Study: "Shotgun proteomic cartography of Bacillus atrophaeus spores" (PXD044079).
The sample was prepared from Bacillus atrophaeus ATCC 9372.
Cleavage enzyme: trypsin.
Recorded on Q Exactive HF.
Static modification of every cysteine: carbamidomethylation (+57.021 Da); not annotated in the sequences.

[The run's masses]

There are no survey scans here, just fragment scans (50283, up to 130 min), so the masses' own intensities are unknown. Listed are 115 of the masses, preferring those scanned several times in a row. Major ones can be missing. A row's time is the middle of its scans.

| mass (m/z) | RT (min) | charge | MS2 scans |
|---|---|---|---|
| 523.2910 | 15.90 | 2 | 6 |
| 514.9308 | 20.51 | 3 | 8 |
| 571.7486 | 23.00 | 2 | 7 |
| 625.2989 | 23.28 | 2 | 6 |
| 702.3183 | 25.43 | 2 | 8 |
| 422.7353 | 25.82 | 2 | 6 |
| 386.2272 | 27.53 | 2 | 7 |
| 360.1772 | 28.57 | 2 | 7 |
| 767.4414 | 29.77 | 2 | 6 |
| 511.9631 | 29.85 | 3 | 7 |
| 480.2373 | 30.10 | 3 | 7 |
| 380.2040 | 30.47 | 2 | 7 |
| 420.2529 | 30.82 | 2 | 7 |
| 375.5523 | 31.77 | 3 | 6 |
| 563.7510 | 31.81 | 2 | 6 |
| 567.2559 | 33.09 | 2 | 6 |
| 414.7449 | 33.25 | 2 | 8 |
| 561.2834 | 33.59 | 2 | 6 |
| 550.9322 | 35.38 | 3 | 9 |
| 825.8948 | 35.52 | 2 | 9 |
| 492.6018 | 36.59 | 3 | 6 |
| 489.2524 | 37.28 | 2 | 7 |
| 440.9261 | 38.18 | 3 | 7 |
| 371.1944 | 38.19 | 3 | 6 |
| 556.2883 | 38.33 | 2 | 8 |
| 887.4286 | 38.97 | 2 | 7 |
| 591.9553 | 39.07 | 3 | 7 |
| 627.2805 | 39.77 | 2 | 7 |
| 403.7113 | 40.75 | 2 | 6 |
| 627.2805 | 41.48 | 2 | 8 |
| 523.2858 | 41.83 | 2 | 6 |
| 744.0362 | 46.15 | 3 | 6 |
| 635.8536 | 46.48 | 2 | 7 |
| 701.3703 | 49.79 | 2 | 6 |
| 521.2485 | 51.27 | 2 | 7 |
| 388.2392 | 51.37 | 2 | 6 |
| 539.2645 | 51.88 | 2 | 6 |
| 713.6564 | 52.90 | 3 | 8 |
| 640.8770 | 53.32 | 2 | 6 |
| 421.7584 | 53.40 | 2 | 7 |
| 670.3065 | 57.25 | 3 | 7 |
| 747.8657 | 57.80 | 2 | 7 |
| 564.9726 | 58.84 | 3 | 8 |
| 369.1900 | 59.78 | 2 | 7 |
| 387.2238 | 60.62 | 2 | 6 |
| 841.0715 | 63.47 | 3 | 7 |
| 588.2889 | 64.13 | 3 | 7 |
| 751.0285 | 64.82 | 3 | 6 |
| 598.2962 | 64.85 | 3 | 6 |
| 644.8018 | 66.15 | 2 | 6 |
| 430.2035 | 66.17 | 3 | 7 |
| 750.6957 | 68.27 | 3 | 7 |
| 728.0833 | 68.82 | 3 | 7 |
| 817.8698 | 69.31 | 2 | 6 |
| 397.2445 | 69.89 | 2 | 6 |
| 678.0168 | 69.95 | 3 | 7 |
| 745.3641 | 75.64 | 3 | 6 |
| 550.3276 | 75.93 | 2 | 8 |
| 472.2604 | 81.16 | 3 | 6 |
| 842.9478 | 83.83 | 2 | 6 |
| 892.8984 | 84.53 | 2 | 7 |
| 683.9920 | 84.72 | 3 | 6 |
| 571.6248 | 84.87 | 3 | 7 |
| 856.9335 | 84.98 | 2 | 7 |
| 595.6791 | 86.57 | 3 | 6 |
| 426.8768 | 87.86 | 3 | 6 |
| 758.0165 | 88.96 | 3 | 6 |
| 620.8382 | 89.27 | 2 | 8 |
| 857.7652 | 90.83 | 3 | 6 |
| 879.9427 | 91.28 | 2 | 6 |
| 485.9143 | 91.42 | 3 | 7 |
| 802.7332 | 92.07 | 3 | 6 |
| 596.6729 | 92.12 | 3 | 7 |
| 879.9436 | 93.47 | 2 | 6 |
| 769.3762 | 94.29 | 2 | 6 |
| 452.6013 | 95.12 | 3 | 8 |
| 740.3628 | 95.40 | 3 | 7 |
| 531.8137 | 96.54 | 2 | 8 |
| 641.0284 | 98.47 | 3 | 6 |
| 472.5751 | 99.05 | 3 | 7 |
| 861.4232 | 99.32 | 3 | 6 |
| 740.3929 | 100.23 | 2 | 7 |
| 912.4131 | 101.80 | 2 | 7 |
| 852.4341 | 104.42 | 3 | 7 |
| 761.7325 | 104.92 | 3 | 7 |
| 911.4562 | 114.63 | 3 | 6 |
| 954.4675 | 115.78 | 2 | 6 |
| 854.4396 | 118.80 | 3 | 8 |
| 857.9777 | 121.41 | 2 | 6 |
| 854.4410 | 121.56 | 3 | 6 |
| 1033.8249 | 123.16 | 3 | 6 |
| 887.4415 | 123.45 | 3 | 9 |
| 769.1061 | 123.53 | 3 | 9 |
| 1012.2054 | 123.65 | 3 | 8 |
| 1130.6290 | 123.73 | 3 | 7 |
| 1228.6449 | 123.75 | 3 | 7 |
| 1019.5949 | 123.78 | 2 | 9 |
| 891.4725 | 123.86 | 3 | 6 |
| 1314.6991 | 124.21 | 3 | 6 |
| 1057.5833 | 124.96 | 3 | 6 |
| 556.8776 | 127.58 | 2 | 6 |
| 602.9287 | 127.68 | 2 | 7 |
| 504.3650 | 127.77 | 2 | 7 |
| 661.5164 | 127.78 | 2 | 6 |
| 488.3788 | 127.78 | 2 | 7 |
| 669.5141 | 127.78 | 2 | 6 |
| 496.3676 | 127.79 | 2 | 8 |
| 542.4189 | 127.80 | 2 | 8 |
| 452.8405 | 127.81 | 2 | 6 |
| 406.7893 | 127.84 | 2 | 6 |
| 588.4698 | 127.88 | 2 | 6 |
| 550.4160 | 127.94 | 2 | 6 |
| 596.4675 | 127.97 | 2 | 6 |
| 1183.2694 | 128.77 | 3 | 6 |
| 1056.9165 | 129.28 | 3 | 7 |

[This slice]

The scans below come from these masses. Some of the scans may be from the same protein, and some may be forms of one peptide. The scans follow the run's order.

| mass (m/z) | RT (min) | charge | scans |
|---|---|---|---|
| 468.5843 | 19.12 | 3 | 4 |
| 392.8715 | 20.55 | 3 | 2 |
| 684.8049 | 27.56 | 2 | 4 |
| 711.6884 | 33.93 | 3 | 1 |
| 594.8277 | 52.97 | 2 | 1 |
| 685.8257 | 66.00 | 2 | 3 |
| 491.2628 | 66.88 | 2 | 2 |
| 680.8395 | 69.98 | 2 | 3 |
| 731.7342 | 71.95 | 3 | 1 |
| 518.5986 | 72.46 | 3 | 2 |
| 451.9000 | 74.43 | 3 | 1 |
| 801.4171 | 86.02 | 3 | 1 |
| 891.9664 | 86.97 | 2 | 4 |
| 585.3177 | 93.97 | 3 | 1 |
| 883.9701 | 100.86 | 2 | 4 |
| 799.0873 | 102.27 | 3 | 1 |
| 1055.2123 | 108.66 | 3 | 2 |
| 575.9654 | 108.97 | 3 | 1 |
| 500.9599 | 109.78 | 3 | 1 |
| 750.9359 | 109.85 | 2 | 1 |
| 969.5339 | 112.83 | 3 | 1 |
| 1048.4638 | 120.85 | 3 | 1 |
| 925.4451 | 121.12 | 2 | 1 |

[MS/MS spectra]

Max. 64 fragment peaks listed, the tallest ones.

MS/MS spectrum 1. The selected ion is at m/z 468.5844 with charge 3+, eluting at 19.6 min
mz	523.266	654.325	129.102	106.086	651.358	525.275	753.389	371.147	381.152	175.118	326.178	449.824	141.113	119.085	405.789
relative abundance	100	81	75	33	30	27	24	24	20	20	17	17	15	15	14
Interpreted peaks: 175.12: y1 +R; 523.27: y4 +GYQ; 651.36: y5 +K; 326.18: y5++; 525.28: b5; 654.33: b6 +E; 753.39: b7 +V
Peptide call: ARPAEEVKGYQR (prob. 0.90)

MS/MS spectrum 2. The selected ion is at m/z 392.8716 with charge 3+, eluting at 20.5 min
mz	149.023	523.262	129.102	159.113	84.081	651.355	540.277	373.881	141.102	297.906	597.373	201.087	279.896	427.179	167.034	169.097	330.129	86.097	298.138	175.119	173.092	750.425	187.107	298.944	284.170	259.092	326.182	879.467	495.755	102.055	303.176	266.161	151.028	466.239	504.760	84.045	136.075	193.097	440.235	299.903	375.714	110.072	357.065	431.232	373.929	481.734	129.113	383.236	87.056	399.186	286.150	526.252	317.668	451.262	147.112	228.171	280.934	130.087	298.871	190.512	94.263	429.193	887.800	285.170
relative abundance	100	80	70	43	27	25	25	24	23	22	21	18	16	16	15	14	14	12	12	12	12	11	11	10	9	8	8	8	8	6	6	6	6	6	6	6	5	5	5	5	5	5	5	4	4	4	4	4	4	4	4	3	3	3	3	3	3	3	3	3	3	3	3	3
Relative to scan 1, this peptide measures about 227.14 Da lighter. Recurring here: that scan's y1, y4, y5 and y5++. Shifted by that mass: that scan's b5 to 298.14 (b3 here), b6 to 427.18 (b4 here), b7 to 526.25 (b5 here).
Interpreted peaks: 175.12: y1 +R; 303.18: y2 +Q; 466.24: y3 +Y; 523.26: y4 +G; 651.36: y5 +K; 326.18: y5++; 750.43: y6 +V; 375.71: y6++; 879.47: y7 +E; 440.24: y7++; 504.76: y8++ +E; 540.28: y9++ +A; 169.10: b2 +PA; 298.14: b3 +E; 427.18: b4 +E; 526.25: b5 +V; 286.15: y2-NH3; 317.67: y5-NH3++; 431.23: y7-H2O++; 495.76: y8-H2O++; 141.10: a2; 399.19: a4; 330.13: internal-AEE; 84.05: imm(E-H2O); 84.08: imm(K-NH3); 102.06: imm(E); 129.11: imm(R); 136.08: imm(Y)
Peptide call: PAEEVKGYQR (prob. 0.99)

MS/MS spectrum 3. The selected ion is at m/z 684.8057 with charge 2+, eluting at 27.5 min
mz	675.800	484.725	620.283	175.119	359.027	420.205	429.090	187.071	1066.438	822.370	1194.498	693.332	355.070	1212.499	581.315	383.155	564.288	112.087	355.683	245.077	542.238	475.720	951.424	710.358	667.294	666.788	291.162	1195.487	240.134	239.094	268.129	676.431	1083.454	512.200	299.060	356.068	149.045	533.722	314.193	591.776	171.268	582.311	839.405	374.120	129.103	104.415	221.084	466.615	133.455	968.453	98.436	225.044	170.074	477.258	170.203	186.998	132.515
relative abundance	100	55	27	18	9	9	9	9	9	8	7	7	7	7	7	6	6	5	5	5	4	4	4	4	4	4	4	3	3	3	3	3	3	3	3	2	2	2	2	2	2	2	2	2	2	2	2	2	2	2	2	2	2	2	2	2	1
Interpreted peaks: 175.12: y1 +R; 581.32: y4 +SYR; 710.36: y5 +E; 355.68: y5++; 839.41: y6 +E; 420.21: y6++; 968.45: y7 +E; 484.73: y7++; 542.24: y8++ +D; 591.78: y9++ +V; 620.28: y10++ +G; 187.07: b2 +EG; 1194.50: b10; 314.19: y2-NH3; 477.26: y3-NH3; 564.29: y4-NH3; 693.33: y5-NH3; 822.37: y6-NH3; 951.42: y7-NH3; 475.72: y7-H2O++; 1066.44: y8-NH3; 533.72: y8-NH3++; 268.13: b3-H2O; 383.16: b4-H2O; 512.20: b5-H2O; 675.80: p-H2O++; 245.08: internal-DE; 374.12: internal-DEE; 112.09: imm(R-NH3)
Peptide call: EGVDEEESYRR (prob. 0.99)

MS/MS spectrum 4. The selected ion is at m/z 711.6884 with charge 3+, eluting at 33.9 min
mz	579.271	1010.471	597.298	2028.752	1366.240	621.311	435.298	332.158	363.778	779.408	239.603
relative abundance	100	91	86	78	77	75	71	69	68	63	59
Interpreted peaks: 621.31: y5; 779.41: y14++; 1010.47: y18++
Peptide call: IGEEFGGRDHTTVIHAHEK (prob. 0.60)

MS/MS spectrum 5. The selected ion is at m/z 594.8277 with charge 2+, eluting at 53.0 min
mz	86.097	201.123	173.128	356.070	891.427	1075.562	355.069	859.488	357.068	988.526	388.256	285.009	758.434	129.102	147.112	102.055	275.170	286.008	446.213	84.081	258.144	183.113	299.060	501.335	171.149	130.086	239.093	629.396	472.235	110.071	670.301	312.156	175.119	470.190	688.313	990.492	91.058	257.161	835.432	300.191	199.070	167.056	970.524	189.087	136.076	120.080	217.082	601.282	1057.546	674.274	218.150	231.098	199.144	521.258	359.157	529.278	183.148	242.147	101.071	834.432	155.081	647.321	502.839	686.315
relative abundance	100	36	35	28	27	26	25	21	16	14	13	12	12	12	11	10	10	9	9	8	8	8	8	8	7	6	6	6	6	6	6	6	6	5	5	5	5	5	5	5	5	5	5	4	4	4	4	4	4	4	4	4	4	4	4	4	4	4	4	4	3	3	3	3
Interpreted peaks: 147.11: y1 +K; 275.17: y2 +Q; 388.26: y3 +I; 501.34: y4 +L; 629.40: y5 +Q; 758.43: y6 +E; 859.49: y7 +T; 988.53: y8 +E; 1075.56: y9 +S; 201.12: b2 +IS; 688.31: b6; 129.10: y1-H2O; 130.09: y1-NH3; 257.16: y2-H2O; 258.14: y2-NH3; 970.52: y8-H2O; 1057.55: y9-H2O; 529.28: y9-H2O++; 183.11: b2-H2O; 312.16: b3-H2O; 670.30: b6-H2O; 173.13: a2; 189.09: internal-SE-CO; 199.07: internal-SE-H2O; 217.08: internal-SE; 231.10: internal-ET; 242.15: internal-QL; 359.16: internal-TEQ; 472.24: internal-TEQL; 84.08: imm(K-NH3); 86.10: imm(L/I); 101.07: imm(Q); 102.06: imm(E)
Peptide call: ISETEQLIQK (prob. 0.99)

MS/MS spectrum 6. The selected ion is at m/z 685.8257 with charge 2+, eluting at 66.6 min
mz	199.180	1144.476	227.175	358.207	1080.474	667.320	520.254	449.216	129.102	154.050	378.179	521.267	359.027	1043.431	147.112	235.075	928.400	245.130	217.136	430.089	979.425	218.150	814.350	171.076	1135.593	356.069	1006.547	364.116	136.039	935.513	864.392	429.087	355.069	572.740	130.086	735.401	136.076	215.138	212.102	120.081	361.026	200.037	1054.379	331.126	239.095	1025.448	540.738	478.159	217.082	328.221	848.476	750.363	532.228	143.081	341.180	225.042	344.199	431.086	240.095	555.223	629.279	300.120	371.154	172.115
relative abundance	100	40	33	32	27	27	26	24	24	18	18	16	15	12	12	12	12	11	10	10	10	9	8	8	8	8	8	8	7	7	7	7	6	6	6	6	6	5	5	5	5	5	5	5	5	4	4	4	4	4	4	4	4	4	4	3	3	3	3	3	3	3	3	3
Interpreted peaks: 147.11: y1 +K; 218.15: y2 +A; 378.18: y3 +C; 449.22: y4 +A; 520.25: y5 +A; 667.32: y6 +F; 814.35: y7 +M[+15.9949]; 928.40: y8 +N; 1043.43: y9 +D; 1144.48: y10 +T; 572.74: y10++; 629.28: y11++ +I; 227.18: b2 +LI; 328.22: b3 +T; 129.10: y1-H2O; 130.09: y1-NH3; 750.36: y7-CH4SO; 979.43: y9-CH4SO; 1080.47: y10-CH4SO; 540.74: y10-CH4SO++; 199.18: a2; 143.08: internal-AA; 215.14: internal-IT; 217.08: internal-TD; 331.13: internal-TDN; 478.16: internal-TDNM[+15.9949]; 120.08: imm(F)
Peptide call: LITDNM[+15.9949]FAACAK (prob. 0.99)
Another precursor seems to contribute: SM[+15.9949]EASLTLYPNK, 2+, precursor 685.34. Ions: 235.08: b2; 358.21: y3; 364.12: b3; 521.27: y4; 735.40: y6; 935.51: y8; 1135.59: y10

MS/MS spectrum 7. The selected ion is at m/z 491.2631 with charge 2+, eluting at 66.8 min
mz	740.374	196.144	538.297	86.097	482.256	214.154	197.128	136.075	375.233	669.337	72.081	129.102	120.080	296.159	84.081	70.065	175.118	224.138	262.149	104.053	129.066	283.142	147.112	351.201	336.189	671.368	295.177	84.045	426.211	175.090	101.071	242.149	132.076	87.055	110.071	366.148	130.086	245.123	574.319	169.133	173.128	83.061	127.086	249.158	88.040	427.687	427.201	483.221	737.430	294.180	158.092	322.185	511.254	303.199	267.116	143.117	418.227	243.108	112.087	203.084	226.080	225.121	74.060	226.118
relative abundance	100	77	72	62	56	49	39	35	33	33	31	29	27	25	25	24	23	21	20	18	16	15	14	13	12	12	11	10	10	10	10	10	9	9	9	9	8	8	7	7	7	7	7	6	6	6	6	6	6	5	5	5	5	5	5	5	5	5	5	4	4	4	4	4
Interpreted peaks: 175.12: y1 +R; 262.15: y2 +S; 375.23: y3 +L; 538.30: y4 +Y; 669.34: y5 +M; 740.37: y6 +A; 242.15: b2 +QI; 158.09: y1-NH3; 245.12: y2-NH3; 418.23: y7-H2O++; 224.14: b2-H2O; 225.12: b2-NH3; 295.18: b3-H2O; 296.16: b3-NH3; 426.21: b4-H2O; 427.20: b4-NH3; 101.07: a1; 214.15: a2; 482.26: p-H2O++; 175.09: internal-AM-CO; 203.08: internal-AM; 366.15: internal-AMY; 84.05: imm(Q-NH3); 86.10: imm(L/I); 104.05: imm(M); 112.09: imm(R-NH3); 136.08: imm(Y)
Peptide call: QIAMYLSR (prob. 0.99)

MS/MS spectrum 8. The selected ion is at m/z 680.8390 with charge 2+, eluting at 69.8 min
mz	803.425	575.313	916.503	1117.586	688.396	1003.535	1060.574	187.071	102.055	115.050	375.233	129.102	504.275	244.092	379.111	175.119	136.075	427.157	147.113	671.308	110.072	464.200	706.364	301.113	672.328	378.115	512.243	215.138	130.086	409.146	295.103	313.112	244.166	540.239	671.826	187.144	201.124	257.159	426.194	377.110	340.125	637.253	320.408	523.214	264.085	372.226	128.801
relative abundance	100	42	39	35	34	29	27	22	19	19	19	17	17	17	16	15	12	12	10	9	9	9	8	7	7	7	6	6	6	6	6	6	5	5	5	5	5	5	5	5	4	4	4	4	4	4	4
Interpreted peaks: 175.12: y1 +R; 375.23: y3 +TV; 504.28: y4 +E; 575.31: y5 +A; 688.40: y6 +L; 803.43: y7 +D; 916.50: y8 +I; 1003.54: y9 +S; 1117.59: y11 +GG; 115.05: b2 +GG; 244.09: b3 +E; 301.11: b4 +G; 257.16: y2-NH3; 340.13: b5-H2O; 427.16: b6-H2O; 540.24: b7-H2O; 671.83: p-H2O++; 672.33: p-NH3++; 187.07: internal-GE; 201.12: internal-SI; 102.06: imm(E)
Peptide call: GGEGGSIDLAETVR (prob. 0.99)

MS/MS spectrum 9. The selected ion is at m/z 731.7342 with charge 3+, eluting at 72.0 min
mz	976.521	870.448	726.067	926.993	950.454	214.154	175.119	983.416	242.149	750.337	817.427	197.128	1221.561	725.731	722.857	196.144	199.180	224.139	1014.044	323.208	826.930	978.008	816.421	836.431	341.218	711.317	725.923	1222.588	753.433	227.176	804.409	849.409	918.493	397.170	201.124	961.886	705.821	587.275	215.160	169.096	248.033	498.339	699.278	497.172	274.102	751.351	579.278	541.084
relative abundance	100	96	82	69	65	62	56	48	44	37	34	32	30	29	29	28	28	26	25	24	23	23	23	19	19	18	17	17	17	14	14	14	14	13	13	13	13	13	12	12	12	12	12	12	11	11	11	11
Interpreted peaks: 175.12: y1 +R; 826.93: y14++; 870.45: y15++ +S; 926.99: y16++ +I; 976.52: y17++ +V; 242.15: b2 +QI; 341.22: b3 +V; 224.14: b2-H2O; 323.21: b3-H2O; 214.15: a2; 725.73: p-H2O+++; 726.07: p-NH3+++; 201.12: internal-IS
Peptide call: QIVISSDRPPKEIPTLEDR (prob. 0.90)
Another precursor seems to contribute: QLDGVTVYGPEER, 2+, precursor 731.86. Ions: 587.28: y5; 750.34: y6; 849.41: y7; 950.45: y8

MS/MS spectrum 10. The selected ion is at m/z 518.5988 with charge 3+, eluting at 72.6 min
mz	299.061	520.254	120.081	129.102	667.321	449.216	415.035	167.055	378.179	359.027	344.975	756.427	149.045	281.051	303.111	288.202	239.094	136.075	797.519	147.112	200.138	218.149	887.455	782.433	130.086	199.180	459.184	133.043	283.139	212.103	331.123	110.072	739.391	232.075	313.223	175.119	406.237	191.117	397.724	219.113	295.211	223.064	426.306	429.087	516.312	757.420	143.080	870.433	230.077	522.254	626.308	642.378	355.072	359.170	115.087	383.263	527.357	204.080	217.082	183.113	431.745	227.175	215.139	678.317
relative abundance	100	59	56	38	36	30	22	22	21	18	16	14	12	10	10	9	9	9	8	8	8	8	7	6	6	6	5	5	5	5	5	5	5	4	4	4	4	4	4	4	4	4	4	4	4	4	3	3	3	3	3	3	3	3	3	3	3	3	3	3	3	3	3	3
Compared with scan 6, the neutral mass is about 183.14 Da heavier. Shared peaks include that scan's y1, y2, y3, y4, y5 and y6.
Interpreted peaks: 147.11: y1 +K; 218.15: y2 +A; 378.18: y3 +C; 449.22: y4 +A; 520.25: y5 +A; 667.32: y6 +F; 200.14: b2 +AK; 313.22: b3 +L; 426.31: b4 +I; 527.36: b5 +T; 642.38: b6 +D; 756.43: b7 +N; 887.46: b8 +M; 129.10: y1-H2O; 130.09: y1-NH3; 183.11: b2-NH3; 295.21: b3-H2O; 739.39: b7-NH3; 870.43: b8-NH3; 115.09: internal-AA-CO; 143.08: internal-AA; 191.12: internal-FA-CO; 199.18: internal-LI-CO; 204.08: internal-AC-CO; 215.14: internal-IT; 217.08: internal-TD; 219.11: internal-FA; 227.18: internal-LI; 230.08: internal-DN; 232.08: internal-AC; 303.11: internal-AAC; 331.12: internal-TDN; 120.08: imm(F); 133.04: imm(C(cam))
Peptide call: AKLITDNMFAACAK (prob. 0.99)

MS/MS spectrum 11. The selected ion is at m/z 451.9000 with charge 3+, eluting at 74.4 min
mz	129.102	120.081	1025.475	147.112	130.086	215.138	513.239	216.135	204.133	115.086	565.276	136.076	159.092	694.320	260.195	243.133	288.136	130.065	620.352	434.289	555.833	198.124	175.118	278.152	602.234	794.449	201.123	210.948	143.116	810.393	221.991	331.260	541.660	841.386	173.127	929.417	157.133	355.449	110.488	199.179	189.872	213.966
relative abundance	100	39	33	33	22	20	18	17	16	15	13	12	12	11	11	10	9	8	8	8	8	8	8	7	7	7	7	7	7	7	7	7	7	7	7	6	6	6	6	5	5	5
Interpreted peaks: 147.11: y1 +K; 278.15: y2 +M; 565.28: y4 +TW; 694.32: y5 +E; 841.39: y6 +F; 1025.48: y8 +PS; 513.24: y8++; 201.12: b2 +LS; 129.10: y1-H2O; 130.09: y1-NH3; 173.13: a2; 120.08: imm(F); 159.09: imm(W)
Peptide call: LSKPSFETWMK (prob. 0.99)

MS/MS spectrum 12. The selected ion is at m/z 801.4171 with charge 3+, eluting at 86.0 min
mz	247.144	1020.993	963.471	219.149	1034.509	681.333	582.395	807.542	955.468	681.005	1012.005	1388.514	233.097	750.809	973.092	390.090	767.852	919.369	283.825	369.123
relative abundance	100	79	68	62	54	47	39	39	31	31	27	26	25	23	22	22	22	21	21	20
Interpreted peaks: 582.40: y5; 807.54: y7 +PK; 1020.99: y17++; 681.01: y17+++; 247.14: b2 +FV; 963.47: y16-H2O++; 1012.01: y17-H2O++; 219.15: a2
Peptide call: FVIPQNQDEEDFMPKPPIKK via the M+2 peak (prob. 0.60)

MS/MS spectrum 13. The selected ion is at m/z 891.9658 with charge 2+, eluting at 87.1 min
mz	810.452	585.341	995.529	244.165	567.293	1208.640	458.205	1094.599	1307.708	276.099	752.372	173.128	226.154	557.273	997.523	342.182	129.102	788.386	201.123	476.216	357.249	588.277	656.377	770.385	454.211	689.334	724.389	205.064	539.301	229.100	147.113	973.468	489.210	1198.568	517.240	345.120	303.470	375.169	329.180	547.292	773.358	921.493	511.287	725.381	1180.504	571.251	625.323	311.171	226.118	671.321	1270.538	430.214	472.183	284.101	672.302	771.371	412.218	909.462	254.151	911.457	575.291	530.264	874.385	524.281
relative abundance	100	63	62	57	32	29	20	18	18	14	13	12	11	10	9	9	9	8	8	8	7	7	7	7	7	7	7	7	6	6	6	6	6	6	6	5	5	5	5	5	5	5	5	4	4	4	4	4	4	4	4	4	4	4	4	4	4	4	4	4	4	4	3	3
Interpreted peaks: 147.11: y1 +K; 244.17: y2 +P; 357.25: y3 +L; 585.34: y5 +PM; 656.38: y6 +A; 810.45: y8 +PG; 995.53: y10 +GQ; 1094.60: y11 +V; 1208.64: y12 +N; 1307.71: y13 +V; 201.12: b2 +SI; 329.18: b4 +AG; 476.22: b5 +M[+15.9949]; 788.39: b8 +VNV; 973.47: b10 +GQ; 129.10: y1-H2O; 226.15: y2-H2O; 921.49: y9-NH3; 254.15: b3-H2O; 311.17: b4-H2O; 412.22: b5-CH4SO; 458.21: b5-H2O; 511.29: b6-CH4SO; 557.27: b6-H2O; 671.32: b7-H2O; 672.30: b7-NH3; 770.39: b8-H2O; 771.37: b8-NH3; 173.13: a2; 205.06: internal-GM[+15.9949]; 226.12: internal-QP; 229.10: internal-PM; 276.10: internal-AGM[+15.9949]; 342.18: internal-PML; 375.17: internal-AGM[+15.9949]V; 454.21: internal-PGAPM; 567.29: internal-PGAPML
Peptide call: SIAGM[+15.9949]VNVGQPGAPMLPK (prob. 0.99)

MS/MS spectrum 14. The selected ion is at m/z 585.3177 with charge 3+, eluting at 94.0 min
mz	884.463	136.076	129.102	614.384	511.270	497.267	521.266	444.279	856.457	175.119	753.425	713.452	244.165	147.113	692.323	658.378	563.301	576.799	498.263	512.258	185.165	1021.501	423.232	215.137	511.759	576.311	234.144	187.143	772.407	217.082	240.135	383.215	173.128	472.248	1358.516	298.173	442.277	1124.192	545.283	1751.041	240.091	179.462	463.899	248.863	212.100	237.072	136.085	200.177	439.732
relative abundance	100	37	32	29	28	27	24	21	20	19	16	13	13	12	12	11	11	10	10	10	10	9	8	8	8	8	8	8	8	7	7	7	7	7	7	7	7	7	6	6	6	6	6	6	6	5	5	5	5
Interpreted peaks: 147.11: y1 +K; 234.14: y2 +S; 444.28: y4 +PI; 614.38: y6 +GL; 713.45: y7 +V; 692.32: b6; 129.10: y1-H2O; 298.17: internal-PIS; 136.08: imm(Y)
Peptide call: KIDGDYYSVVGLPISK (prob. 0.90)

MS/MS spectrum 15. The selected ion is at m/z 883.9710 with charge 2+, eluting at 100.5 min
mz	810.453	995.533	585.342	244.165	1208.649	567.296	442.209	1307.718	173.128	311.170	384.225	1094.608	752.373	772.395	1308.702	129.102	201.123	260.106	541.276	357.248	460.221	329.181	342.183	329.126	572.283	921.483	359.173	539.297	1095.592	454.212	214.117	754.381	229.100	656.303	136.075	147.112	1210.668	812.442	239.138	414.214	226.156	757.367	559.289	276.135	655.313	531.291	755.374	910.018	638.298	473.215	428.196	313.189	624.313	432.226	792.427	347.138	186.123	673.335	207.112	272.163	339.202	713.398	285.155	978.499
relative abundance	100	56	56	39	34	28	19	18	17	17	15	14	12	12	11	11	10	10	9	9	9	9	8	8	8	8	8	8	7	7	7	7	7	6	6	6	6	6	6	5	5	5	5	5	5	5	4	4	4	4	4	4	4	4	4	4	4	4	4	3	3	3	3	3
Relative to scan 13, this peptide measures about 15.99 Da lighter. Recurring here: scan 13's y2, y3, y5, y8, y10, y11, y12 and y13. Shifted by that mass: scan 13's b5 to 460.22, b8 to 772.40.
Interpreted peaks: 147.11: y1 +K; 244.17: y2 +P; 357.25: y3 +L; 585.34: y5 +PM; 713.40: y7 +GA; 810.45: y8 +P; 995.53: y10 +GQ; 1094.61: y11 +V; 1208.65: y12 +N; 1307.72: y13 +V; 201.12: b2 +SI; 272.16: b3 +A; 329.18: b4 +G; 460.22: b5 +M; 559.29: b6 +V; 673.34: b7 +N; 772.40: b8 +V; 129.10: y1-H2O; 226.16: y2-H2O; 921.48: y9-NH3; 978.50: y10-NH3; 311.17: b4-H2O; 442.21: b5-H2O; 541.28: b6-H2O; 656.30: b7-NH3; 755.37: b8-NH3; 173.13: a2; 432.23: a5; 186.12: internal-VN-CO; 214.12: internal-VN; 229.10: internal-PM; 260.11: internal-AGM; 285.16: internal-VGQ; 313.19: internal-VNV; 342.18: internal-PML; 359.17: internal-AGMV; 454.21: internal-PGAPM; 567.30: internal-PGAPML
Peptide call: SIAGMVNVGQPGAPMLPK (prob. 0.99)

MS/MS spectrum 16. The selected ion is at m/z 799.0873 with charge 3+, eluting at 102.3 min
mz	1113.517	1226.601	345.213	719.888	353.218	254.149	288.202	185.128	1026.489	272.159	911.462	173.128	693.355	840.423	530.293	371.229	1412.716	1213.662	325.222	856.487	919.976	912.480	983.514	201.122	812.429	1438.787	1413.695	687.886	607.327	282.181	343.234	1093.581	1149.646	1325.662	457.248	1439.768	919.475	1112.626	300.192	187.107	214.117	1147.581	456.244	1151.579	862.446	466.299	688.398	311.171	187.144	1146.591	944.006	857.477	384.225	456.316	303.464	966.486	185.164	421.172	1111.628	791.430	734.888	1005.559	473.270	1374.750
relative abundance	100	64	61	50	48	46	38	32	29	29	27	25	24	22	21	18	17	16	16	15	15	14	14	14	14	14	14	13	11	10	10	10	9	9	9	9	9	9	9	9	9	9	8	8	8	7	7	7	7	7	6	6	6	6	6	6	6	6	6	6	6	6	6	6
Compared with scan 15, this peptide measures about 628.31 Da heavier. The peaks in common include that scan's b2 and b3. Shifted by that mass: scan 15's y5 to 1213.66 (y10 here), y8 to 1438.79 (y13 here).
Interpreted peaks: 288.20: y2 +LR; 856.49: y7; 1213.66: y10 +PM[+15.9949]L; 607.33: y10++; 1438.79: y13 +PGA; 719.89: y13++; 812.43: y15++ +GQ; 201.12: b2 +SI; 272.16: b3 +A; 687.89: y13-CH4SO++; 254.15: b3-H2O; 311.17: b4-H2O; 173.13: a2; 325.22: internal-PKV
Peptide call: SIAGMVNVGQPGAPM[+15.9949]LPKVEDLR (prob. 0.90)

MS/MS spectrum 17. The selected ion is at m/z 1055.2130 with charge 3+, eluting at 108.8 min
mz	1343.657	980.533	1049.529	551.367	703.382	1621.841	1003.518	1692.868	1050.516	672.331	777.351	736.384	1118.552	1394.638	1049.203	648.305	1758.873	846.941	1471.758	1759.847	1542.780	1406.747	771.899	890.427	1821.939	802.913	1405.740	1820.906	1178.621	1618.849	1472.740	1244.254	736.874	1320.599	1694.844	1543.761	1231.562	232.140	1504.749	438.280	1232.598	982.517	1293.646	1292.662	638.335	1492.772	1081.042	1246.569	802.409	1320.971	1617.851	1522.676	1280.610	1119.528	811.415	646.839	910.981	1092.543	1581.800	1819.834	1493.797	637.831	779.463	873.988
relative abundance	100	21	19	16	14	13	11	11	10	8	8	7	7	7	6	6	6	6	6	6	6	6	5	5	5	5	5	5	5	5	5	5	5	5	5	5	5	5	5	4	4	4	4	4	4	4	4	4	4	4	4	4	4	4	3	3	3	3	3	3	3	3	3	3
Interpreted peaks: 232.14: y2 +GR; 648.31: y5 +WTE; 777.35: y6 +E; 890.43: y7 +I; 1003.52: y8 +L; 1118.55: y9 +D; 1343.66: y11 +PQ; 672.33: y11++; 1471.76: y12 +K; 736.38: y12++; 1542.78: y13 +A; 771.90: y13++; 1758.87: y15 +SE; 1092.54: y19++; 438.28: b4; 551.37: b5 +L; 779.46: b7 +PM; 980.53: b9 +SN; 1178.62: b11 +PT; 1292.66: b12 +N; 646.84: b12++; 1405.74: b13 +L; 703.38: b13++; 1492.77: b14 +S; 1621.84: b15 +E; 811.42: b15++; 1692.87: b16 +A; 846.94: b16++; 910.98: b17++ +K; 1081.04: b20++ +PQD; 637.83: b12-H2O++; 638.34: b12-NH3++; 802.41: b15-H2O++; 802.91: b15-NH3++; 1049.20: p-H2O+++; 1049.53: p-NH3+++; 1406.75: b13 isotope
Peptide call: RPAILPMSNPTNLSEAKPQDLIEWTEGR (prob. 0.99)

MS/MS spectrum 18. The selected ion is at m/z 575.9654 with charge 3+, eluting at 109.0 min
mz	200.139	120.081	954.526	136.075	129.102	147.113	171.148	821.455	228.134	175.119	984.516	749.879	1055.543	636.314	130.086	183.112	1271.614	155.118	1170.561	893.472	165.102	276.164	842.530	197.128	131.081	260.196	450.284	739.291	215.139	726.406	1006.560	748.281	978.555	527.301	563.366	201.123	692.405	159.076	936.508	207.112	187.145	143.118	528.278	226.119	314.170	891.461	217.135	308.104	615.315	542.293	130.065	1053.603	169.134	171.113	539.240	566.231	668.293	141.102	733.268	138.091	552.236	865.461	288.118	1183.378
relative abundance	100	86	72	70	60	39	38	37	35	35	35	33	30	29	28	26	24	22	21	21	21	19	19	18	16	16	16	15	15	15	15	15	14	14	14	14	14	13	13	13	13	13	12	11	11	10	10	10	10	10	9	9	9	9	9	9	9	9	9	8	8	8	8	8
Interpreted peaks: 175.12: y1 +R; 450.28: y3 +FK; 563.37: y4 +I; 692.41: y5 +E; 821.46: y6 +E; 984.52: y7 +Y; 1055.54: y8 +A; 528.28: y8++; 1170.56: y9 +D; 1271.61: y10 +T; 636.31: y10++; 749.88: y13++ +GGL; 228.13: b2 +NL; 217.14: y3-NH3++; 200.14: a2; 143.12: internal-LG-CO; 171.11: internal-LG; 187.15: internal-LT-CO; 197.13: internal-LT-H2O; 215.14: internal-LT; 288.12: internal-TDA; 120.08: imm(F); 136.08: imm(Y)
Peptide call: NLGGLTDAYEEIFKR (prob. 0.99)

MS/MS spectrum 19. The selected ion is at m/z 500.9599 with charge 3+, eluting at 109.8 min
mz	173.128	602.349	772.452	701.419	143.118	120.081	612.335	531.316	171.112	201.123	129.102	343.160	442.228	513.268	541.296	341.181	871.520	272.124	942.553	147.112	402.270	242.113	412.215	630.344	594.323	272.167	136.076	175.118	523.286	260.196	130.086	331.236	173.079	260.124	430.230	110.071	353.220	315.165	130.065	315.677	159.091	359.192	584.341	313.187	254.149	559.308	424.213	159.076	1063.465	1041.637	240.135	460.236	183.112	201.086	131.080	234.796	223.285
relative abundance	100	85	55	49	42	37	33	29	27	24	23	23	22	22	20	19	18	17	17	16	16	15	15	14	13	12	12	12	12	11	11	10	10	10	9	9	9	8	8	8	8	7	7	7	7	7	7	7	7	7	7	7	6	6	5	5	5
Interpreted peaks: 147.11: y1 +K; 260.20: y2 +I; 331.24: y3 +A; 402.27: y4 +A; 531.32: y5 +E; 602.35: y6 +A; 701.42: y7 +V; 772.45: y8 +A; 871.52: y9 +V; 942.55: y10 +A; 1041.64: y11 +V; 201.12: b2 +TV; 359.19: b4 +SA; 460.24: b5 +T; 559.31: b6 +V; 630.34: b7 +A; 129.10: y1-H2O; 130.09: y1-NH3; 584.34: y6-H2O; 183.11: b2-H2O; 341.18: b4-H2O; 442.23: b5-H2O; 541.30: b6-H2O; 612.34: b7-H2O; 173.13: a2; 131.08: internal-SA-CO; 143.12: internal-VA-CO; 159.08: internal-SA; 171.11: internal-VA; 201.09: internal-AE; 242.11: internal-SAT-H2O; 260.12: internal-SAT; 272.12: internal-AEA; 343.16: internal-AEAA
Peptide call: TVSATVAVAVAEAAIK (prob. 0.99)

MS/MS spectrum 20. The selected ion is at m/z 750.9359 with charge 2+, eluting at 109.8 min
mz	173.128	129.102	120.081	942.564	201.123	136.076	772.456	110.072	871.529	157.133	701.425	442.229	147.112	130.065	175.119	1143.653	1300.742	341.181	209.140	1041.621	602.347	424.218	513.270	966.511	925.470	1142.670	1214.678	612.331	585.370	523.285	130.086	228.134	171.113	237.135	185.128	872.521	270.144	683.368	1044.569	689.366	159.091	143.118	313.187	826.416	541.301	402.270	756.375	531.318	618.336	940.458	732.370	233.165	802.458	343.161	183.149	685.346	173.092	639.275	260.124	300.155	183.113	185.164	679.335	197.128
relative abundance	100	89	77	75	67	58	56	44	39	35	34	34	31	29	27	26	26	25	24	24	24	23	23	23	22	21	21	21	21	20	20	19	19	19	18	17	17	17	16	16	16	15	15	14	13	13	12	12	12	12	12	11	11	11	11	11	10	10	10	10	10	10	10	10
The same neutral mass as scan 19, at another charge and at about the same time. The peaks in common include that scan's y4, y5, y6, y7, y8, y9, y10 and y11.
Interpreted peaks: 147.11: y1 +K; 402.27: y4 +AAI; 531.32: y5 +E; 602.35: y6 +A; 701.43: y7 +V; 772.46: y8 +A; 871.53: y9 +V; 942.56: y10 +A; 1041.62: y11 +V; 1142.67: y12 +T; 1300.74: y14 +SA; 201.12: b2 +TV; 129.10: y1-H2O; 130.09: y1-NH3; 183.11: b2-H2O; 270.14: b3-H2O; 341.18: b4-H2O; 442.23: b5-H2O; 541.30: b6-H2O; 612.33: b7-H2O; 173.13: a2; 143.12: internal-VA-CO; 157.13: internal-AI-CO; 171.11: internal-VA; 173.09: internal-AT; 185.13: internal-AI; 260.12: internal-SAT; 300.16: internal-VAE; 343.16: internal-AEAA
Peptide call: TVSATVAVAVAEAAIK (prob. 0.99)

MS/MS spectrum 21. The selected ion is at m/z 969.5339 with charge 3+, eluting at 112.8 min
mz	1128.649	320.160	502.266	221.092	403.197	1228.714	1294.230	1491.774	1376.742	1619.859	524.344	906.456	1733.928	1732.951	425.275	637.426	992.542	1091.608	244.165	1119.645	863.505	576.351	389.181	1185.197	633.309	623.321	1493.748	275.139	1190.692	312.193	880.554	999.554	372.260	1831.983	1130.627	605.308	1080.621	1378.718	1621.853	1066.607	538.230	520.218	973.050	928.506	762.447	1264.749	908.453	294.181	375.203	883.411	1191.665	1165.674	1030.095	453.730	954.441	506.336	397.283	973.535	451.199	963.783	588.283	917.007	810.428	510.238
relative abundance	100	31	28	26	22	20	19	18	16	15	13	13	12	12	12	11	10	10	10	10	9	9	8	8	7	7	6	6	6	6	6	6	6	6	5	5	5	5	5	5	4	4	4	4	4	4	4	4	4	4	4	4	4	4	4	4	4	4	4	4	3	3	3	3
Interpreted peaks: 244.17: y2 +PK; 372.26: y3 +K; 576.35: y5 +GF; 762.45: y7 +SV; 863.51: y8 +T; 992.54: y9 +E; 1091.61: y10 +V; 1190.69: y11 +V; 1376.74: y13 +GE; 1491.77: y14 +D; 1619.86: y15 +K; 810.43: y15++; 1732.95: y16 +L; 1831.98: y17 +V; 973.05: y18++ +L; 1128.65: y21++ +PTL; 1185.20: y22++ +I; 1228.71: y23++ +S; 1294.23: y24++ +M; 221.09: b2 +YG; 320.16: b3 +V; 451.20: b4 +M; 538.23: b5 +S; 1119.65: y21-H2O++; 520.22: b5-H2O; 633.31: b6-H2O; 510.24: a5; 294.18: internal-IPT-H2O; 312.19: internal-IPT; 425.28: internal-IPTL; 524.34: internal-PTLLV; 637.43: internal-PTLLVL
Peptide call: YGVMSIPTLLVLKDGEVVETSVGFKPK (prob. 0.99)

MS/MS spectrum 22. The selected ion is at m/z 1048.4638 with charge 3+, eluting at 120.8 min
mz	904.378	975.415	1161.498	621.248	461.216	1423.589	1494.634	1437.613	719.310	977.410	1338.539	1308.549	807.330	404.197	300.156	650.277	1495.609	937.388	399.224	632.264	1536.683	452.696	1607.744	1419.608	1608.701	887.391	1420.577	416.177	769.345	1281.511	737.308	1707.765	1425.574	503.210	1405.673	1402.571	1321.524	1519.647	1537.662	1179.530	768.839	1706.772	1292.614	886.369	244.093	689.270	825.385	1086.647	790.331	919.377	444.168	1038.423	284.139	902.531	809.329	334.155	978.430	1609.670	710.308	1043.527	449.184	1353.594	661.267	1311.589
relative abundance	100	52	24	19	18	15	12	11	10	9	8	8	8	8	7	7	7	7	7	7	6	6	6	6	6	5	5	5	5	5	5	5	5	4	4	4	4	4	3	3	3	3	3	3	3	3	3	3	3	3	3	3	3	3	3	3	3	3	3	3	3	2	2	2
Interpreted peaks: 404.20: y3 +PCK; 461.22: y4 +G; 621.25: y5 +C; 807.33: y6 +W; 904.38: y7 +P; 452.70: y7++; 975.42: y8 +A; 1161.50: y9 +W; 1308.55: y10 +F; 1423.59: y11 +D; 1494.63: y12 +A; 1706.77: y14 +VL; 416.18: b4; 503.21: b5 +S; 650.28: b6 +F; 737.31: b7 +S; 937.39: b9 +AE; 1038.42: b10 +T; 1281.51: b12 +NE; 1338.54: b13 +G; 1437.61: b14 +V; 1536.68: b15 +V; 632.26: b6-H2O; 719.31: b7-H2O; 790.33: b8-H2O; 919.38: b9-H2O; 1321.52: b13-NH3; 1419.61: b14-H2O; 1420.58: b14-NH3; 1519.65: b15-NH3; 244.09: internal-DQ; 284.14: internal-PW; 300.16: internal-LAD; 334.16: internal-FW; 399.22: internal-VLAD; 444.17: internal-PWC; 449.18: internal-DFW; 1707.77: y14 isotope
Peptide call: ATDQSFSAETNEGVVLADFWAPWCGPCK (prob. 0.99)

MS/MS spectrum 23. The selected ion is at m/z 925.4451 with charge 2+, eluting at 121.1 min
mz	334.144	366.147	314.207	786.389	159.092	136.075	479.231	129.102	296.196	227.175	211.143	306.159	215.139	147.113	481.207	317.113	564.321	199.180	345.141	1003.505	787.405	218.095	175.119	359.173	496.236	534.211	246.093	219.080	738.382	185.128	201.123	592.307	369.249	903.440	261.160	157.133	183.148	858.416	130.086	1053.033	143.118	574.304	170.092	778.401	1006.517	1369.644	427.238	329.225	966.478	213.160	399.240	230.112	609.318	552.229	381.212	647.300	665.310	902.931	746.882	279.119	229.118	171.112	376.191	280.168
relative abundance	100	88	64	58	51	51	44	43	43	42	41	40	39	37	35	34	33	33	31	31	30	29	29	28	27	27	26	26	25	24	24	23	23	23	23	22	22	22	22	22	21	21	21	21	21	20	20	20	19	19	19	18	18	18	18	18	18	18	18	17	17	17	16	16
Interpreted peaks: none
Peptide call: no confident match

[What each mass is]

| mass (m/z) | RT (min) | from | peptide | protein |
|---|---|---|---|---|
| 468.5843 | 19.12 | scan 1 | ARPAEEVKGYQR | Malate dehydrogenase (A0ABM5M063) |
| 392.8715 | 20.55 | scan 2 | PAEEVKGYQR | Malate dehydrogenase (A0ABM5M063) |
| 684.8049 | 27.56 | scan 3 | EGVDEEESYRR | Malate dehydrogenase (A0ABM5M063) |
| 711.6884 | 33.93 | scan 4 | IGEEFGGRDHTTVIHAHEK (uncertain) | dnaA, if the peptide is right |
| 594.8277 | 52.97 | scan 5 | ISETEQLIQK | purC |
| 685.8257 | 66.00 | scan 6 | LITDNM[+15.9949]FAACAK | Malate dehydrogenase (A0ABM5M063) |
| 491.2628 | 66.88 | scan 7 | QIAMYLSR | dnaA |
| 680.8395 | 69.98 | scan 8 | GGEGGSIDLAETVR | Malate dehydrogenase (A0ABM5M063) |
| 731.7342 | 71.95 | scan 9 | QIVISSDRPPKEIPTLEDR | dnaA |
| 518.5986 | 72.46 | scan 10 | AKLITDNMFAACAK | Malate dehydrogenase (A0ABM5M063) |
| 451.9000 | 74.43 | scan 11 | LSKPSFETWMK | dnaA |
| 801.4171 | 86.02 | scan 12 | FVIPQNQDEEDFMPKPPIKK via the M+2 peak (uncertain) | dnaA, if the peptide is right |
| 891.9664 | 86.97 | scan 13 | SIAGM[+15.9949]VNVGQPGAPMLPK | Malate dehydrogenase (A0ABM5M063) |
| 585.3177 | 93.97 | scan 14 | KIDGDYYSVVGLPISK | dTTP/UTP pyrophosphatase (A0ABM5LZD6) |
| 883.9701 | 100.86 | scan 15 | SIAGMVNVGQPGAPMLPK | Malate dehydrogenase (A0ABM5M063) |
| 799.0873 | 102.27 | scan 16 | SIAGMVNVGQPGAPM[+15.9949]LPKVEDLR | Malate dehydrogenase (A0ABM5M063) |
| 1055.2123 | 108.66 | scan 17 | RPAILPMSNPTNLSEAKPQDLIEWTEGR | Malate dehydrogenase (A0ABM5M063) |
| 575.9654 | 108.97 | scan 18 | NLGGLTDAYEEIFKR | purC |
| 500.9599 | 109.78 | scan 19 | TVSATVAVAVAEAAIK | Malate dehydrogenase (A0ABM5M063) |
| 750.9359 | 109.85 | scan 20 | TVSATVAVAVAEAAIK | Malate dehydrogenase (A0ABM5M063) |
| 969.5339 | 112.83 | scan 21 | YGVMSIPTLLVLKDGEVVETSVGFKPK | Thioredoxin (A0ABM5LZH4) |
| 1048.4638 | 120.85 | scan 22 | ATDQSFSAETNEGVVLADFWAPWCGPCK | Thioredoxin (A0ABM5LZH4) |
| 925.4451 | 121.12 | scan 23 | unlabelled | - |

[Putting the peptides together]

- Scans 1, 2, 3, 6, 8, 10, 13, 15, 16, 17, 19 and 20: 10 peptides of Malate dehydrogenase (BATR1942_12745, A0ABM5M063). These scans cover residues 324-334, 359-384, 415-442 and 484-536 of its 566 residues.
- Scans 5 and 18: 2 peptides of Phosphoribosylaminoimidazole-succinocarboxamide synthase (purC, A0ABM5LTP0). These scans cover residues 76-85 and 220-234 of its 238 residues.
- Scans 7, 9 and 11: 3 peptides of Chromosomal replication initiator protein DnaA (dnaA, A0ABM5M3N5). These scans cover residues 19-29, 242-260 and 388-395 of its 446 residues. Scans 4 and 12 may belong here too.
- Scans 21 and 22: 2 peptides of Thioredoxin (BATR1942_12010, A0ABM5LZH4). These scans cover residues 6-33 and 67-93 of its 104 residues.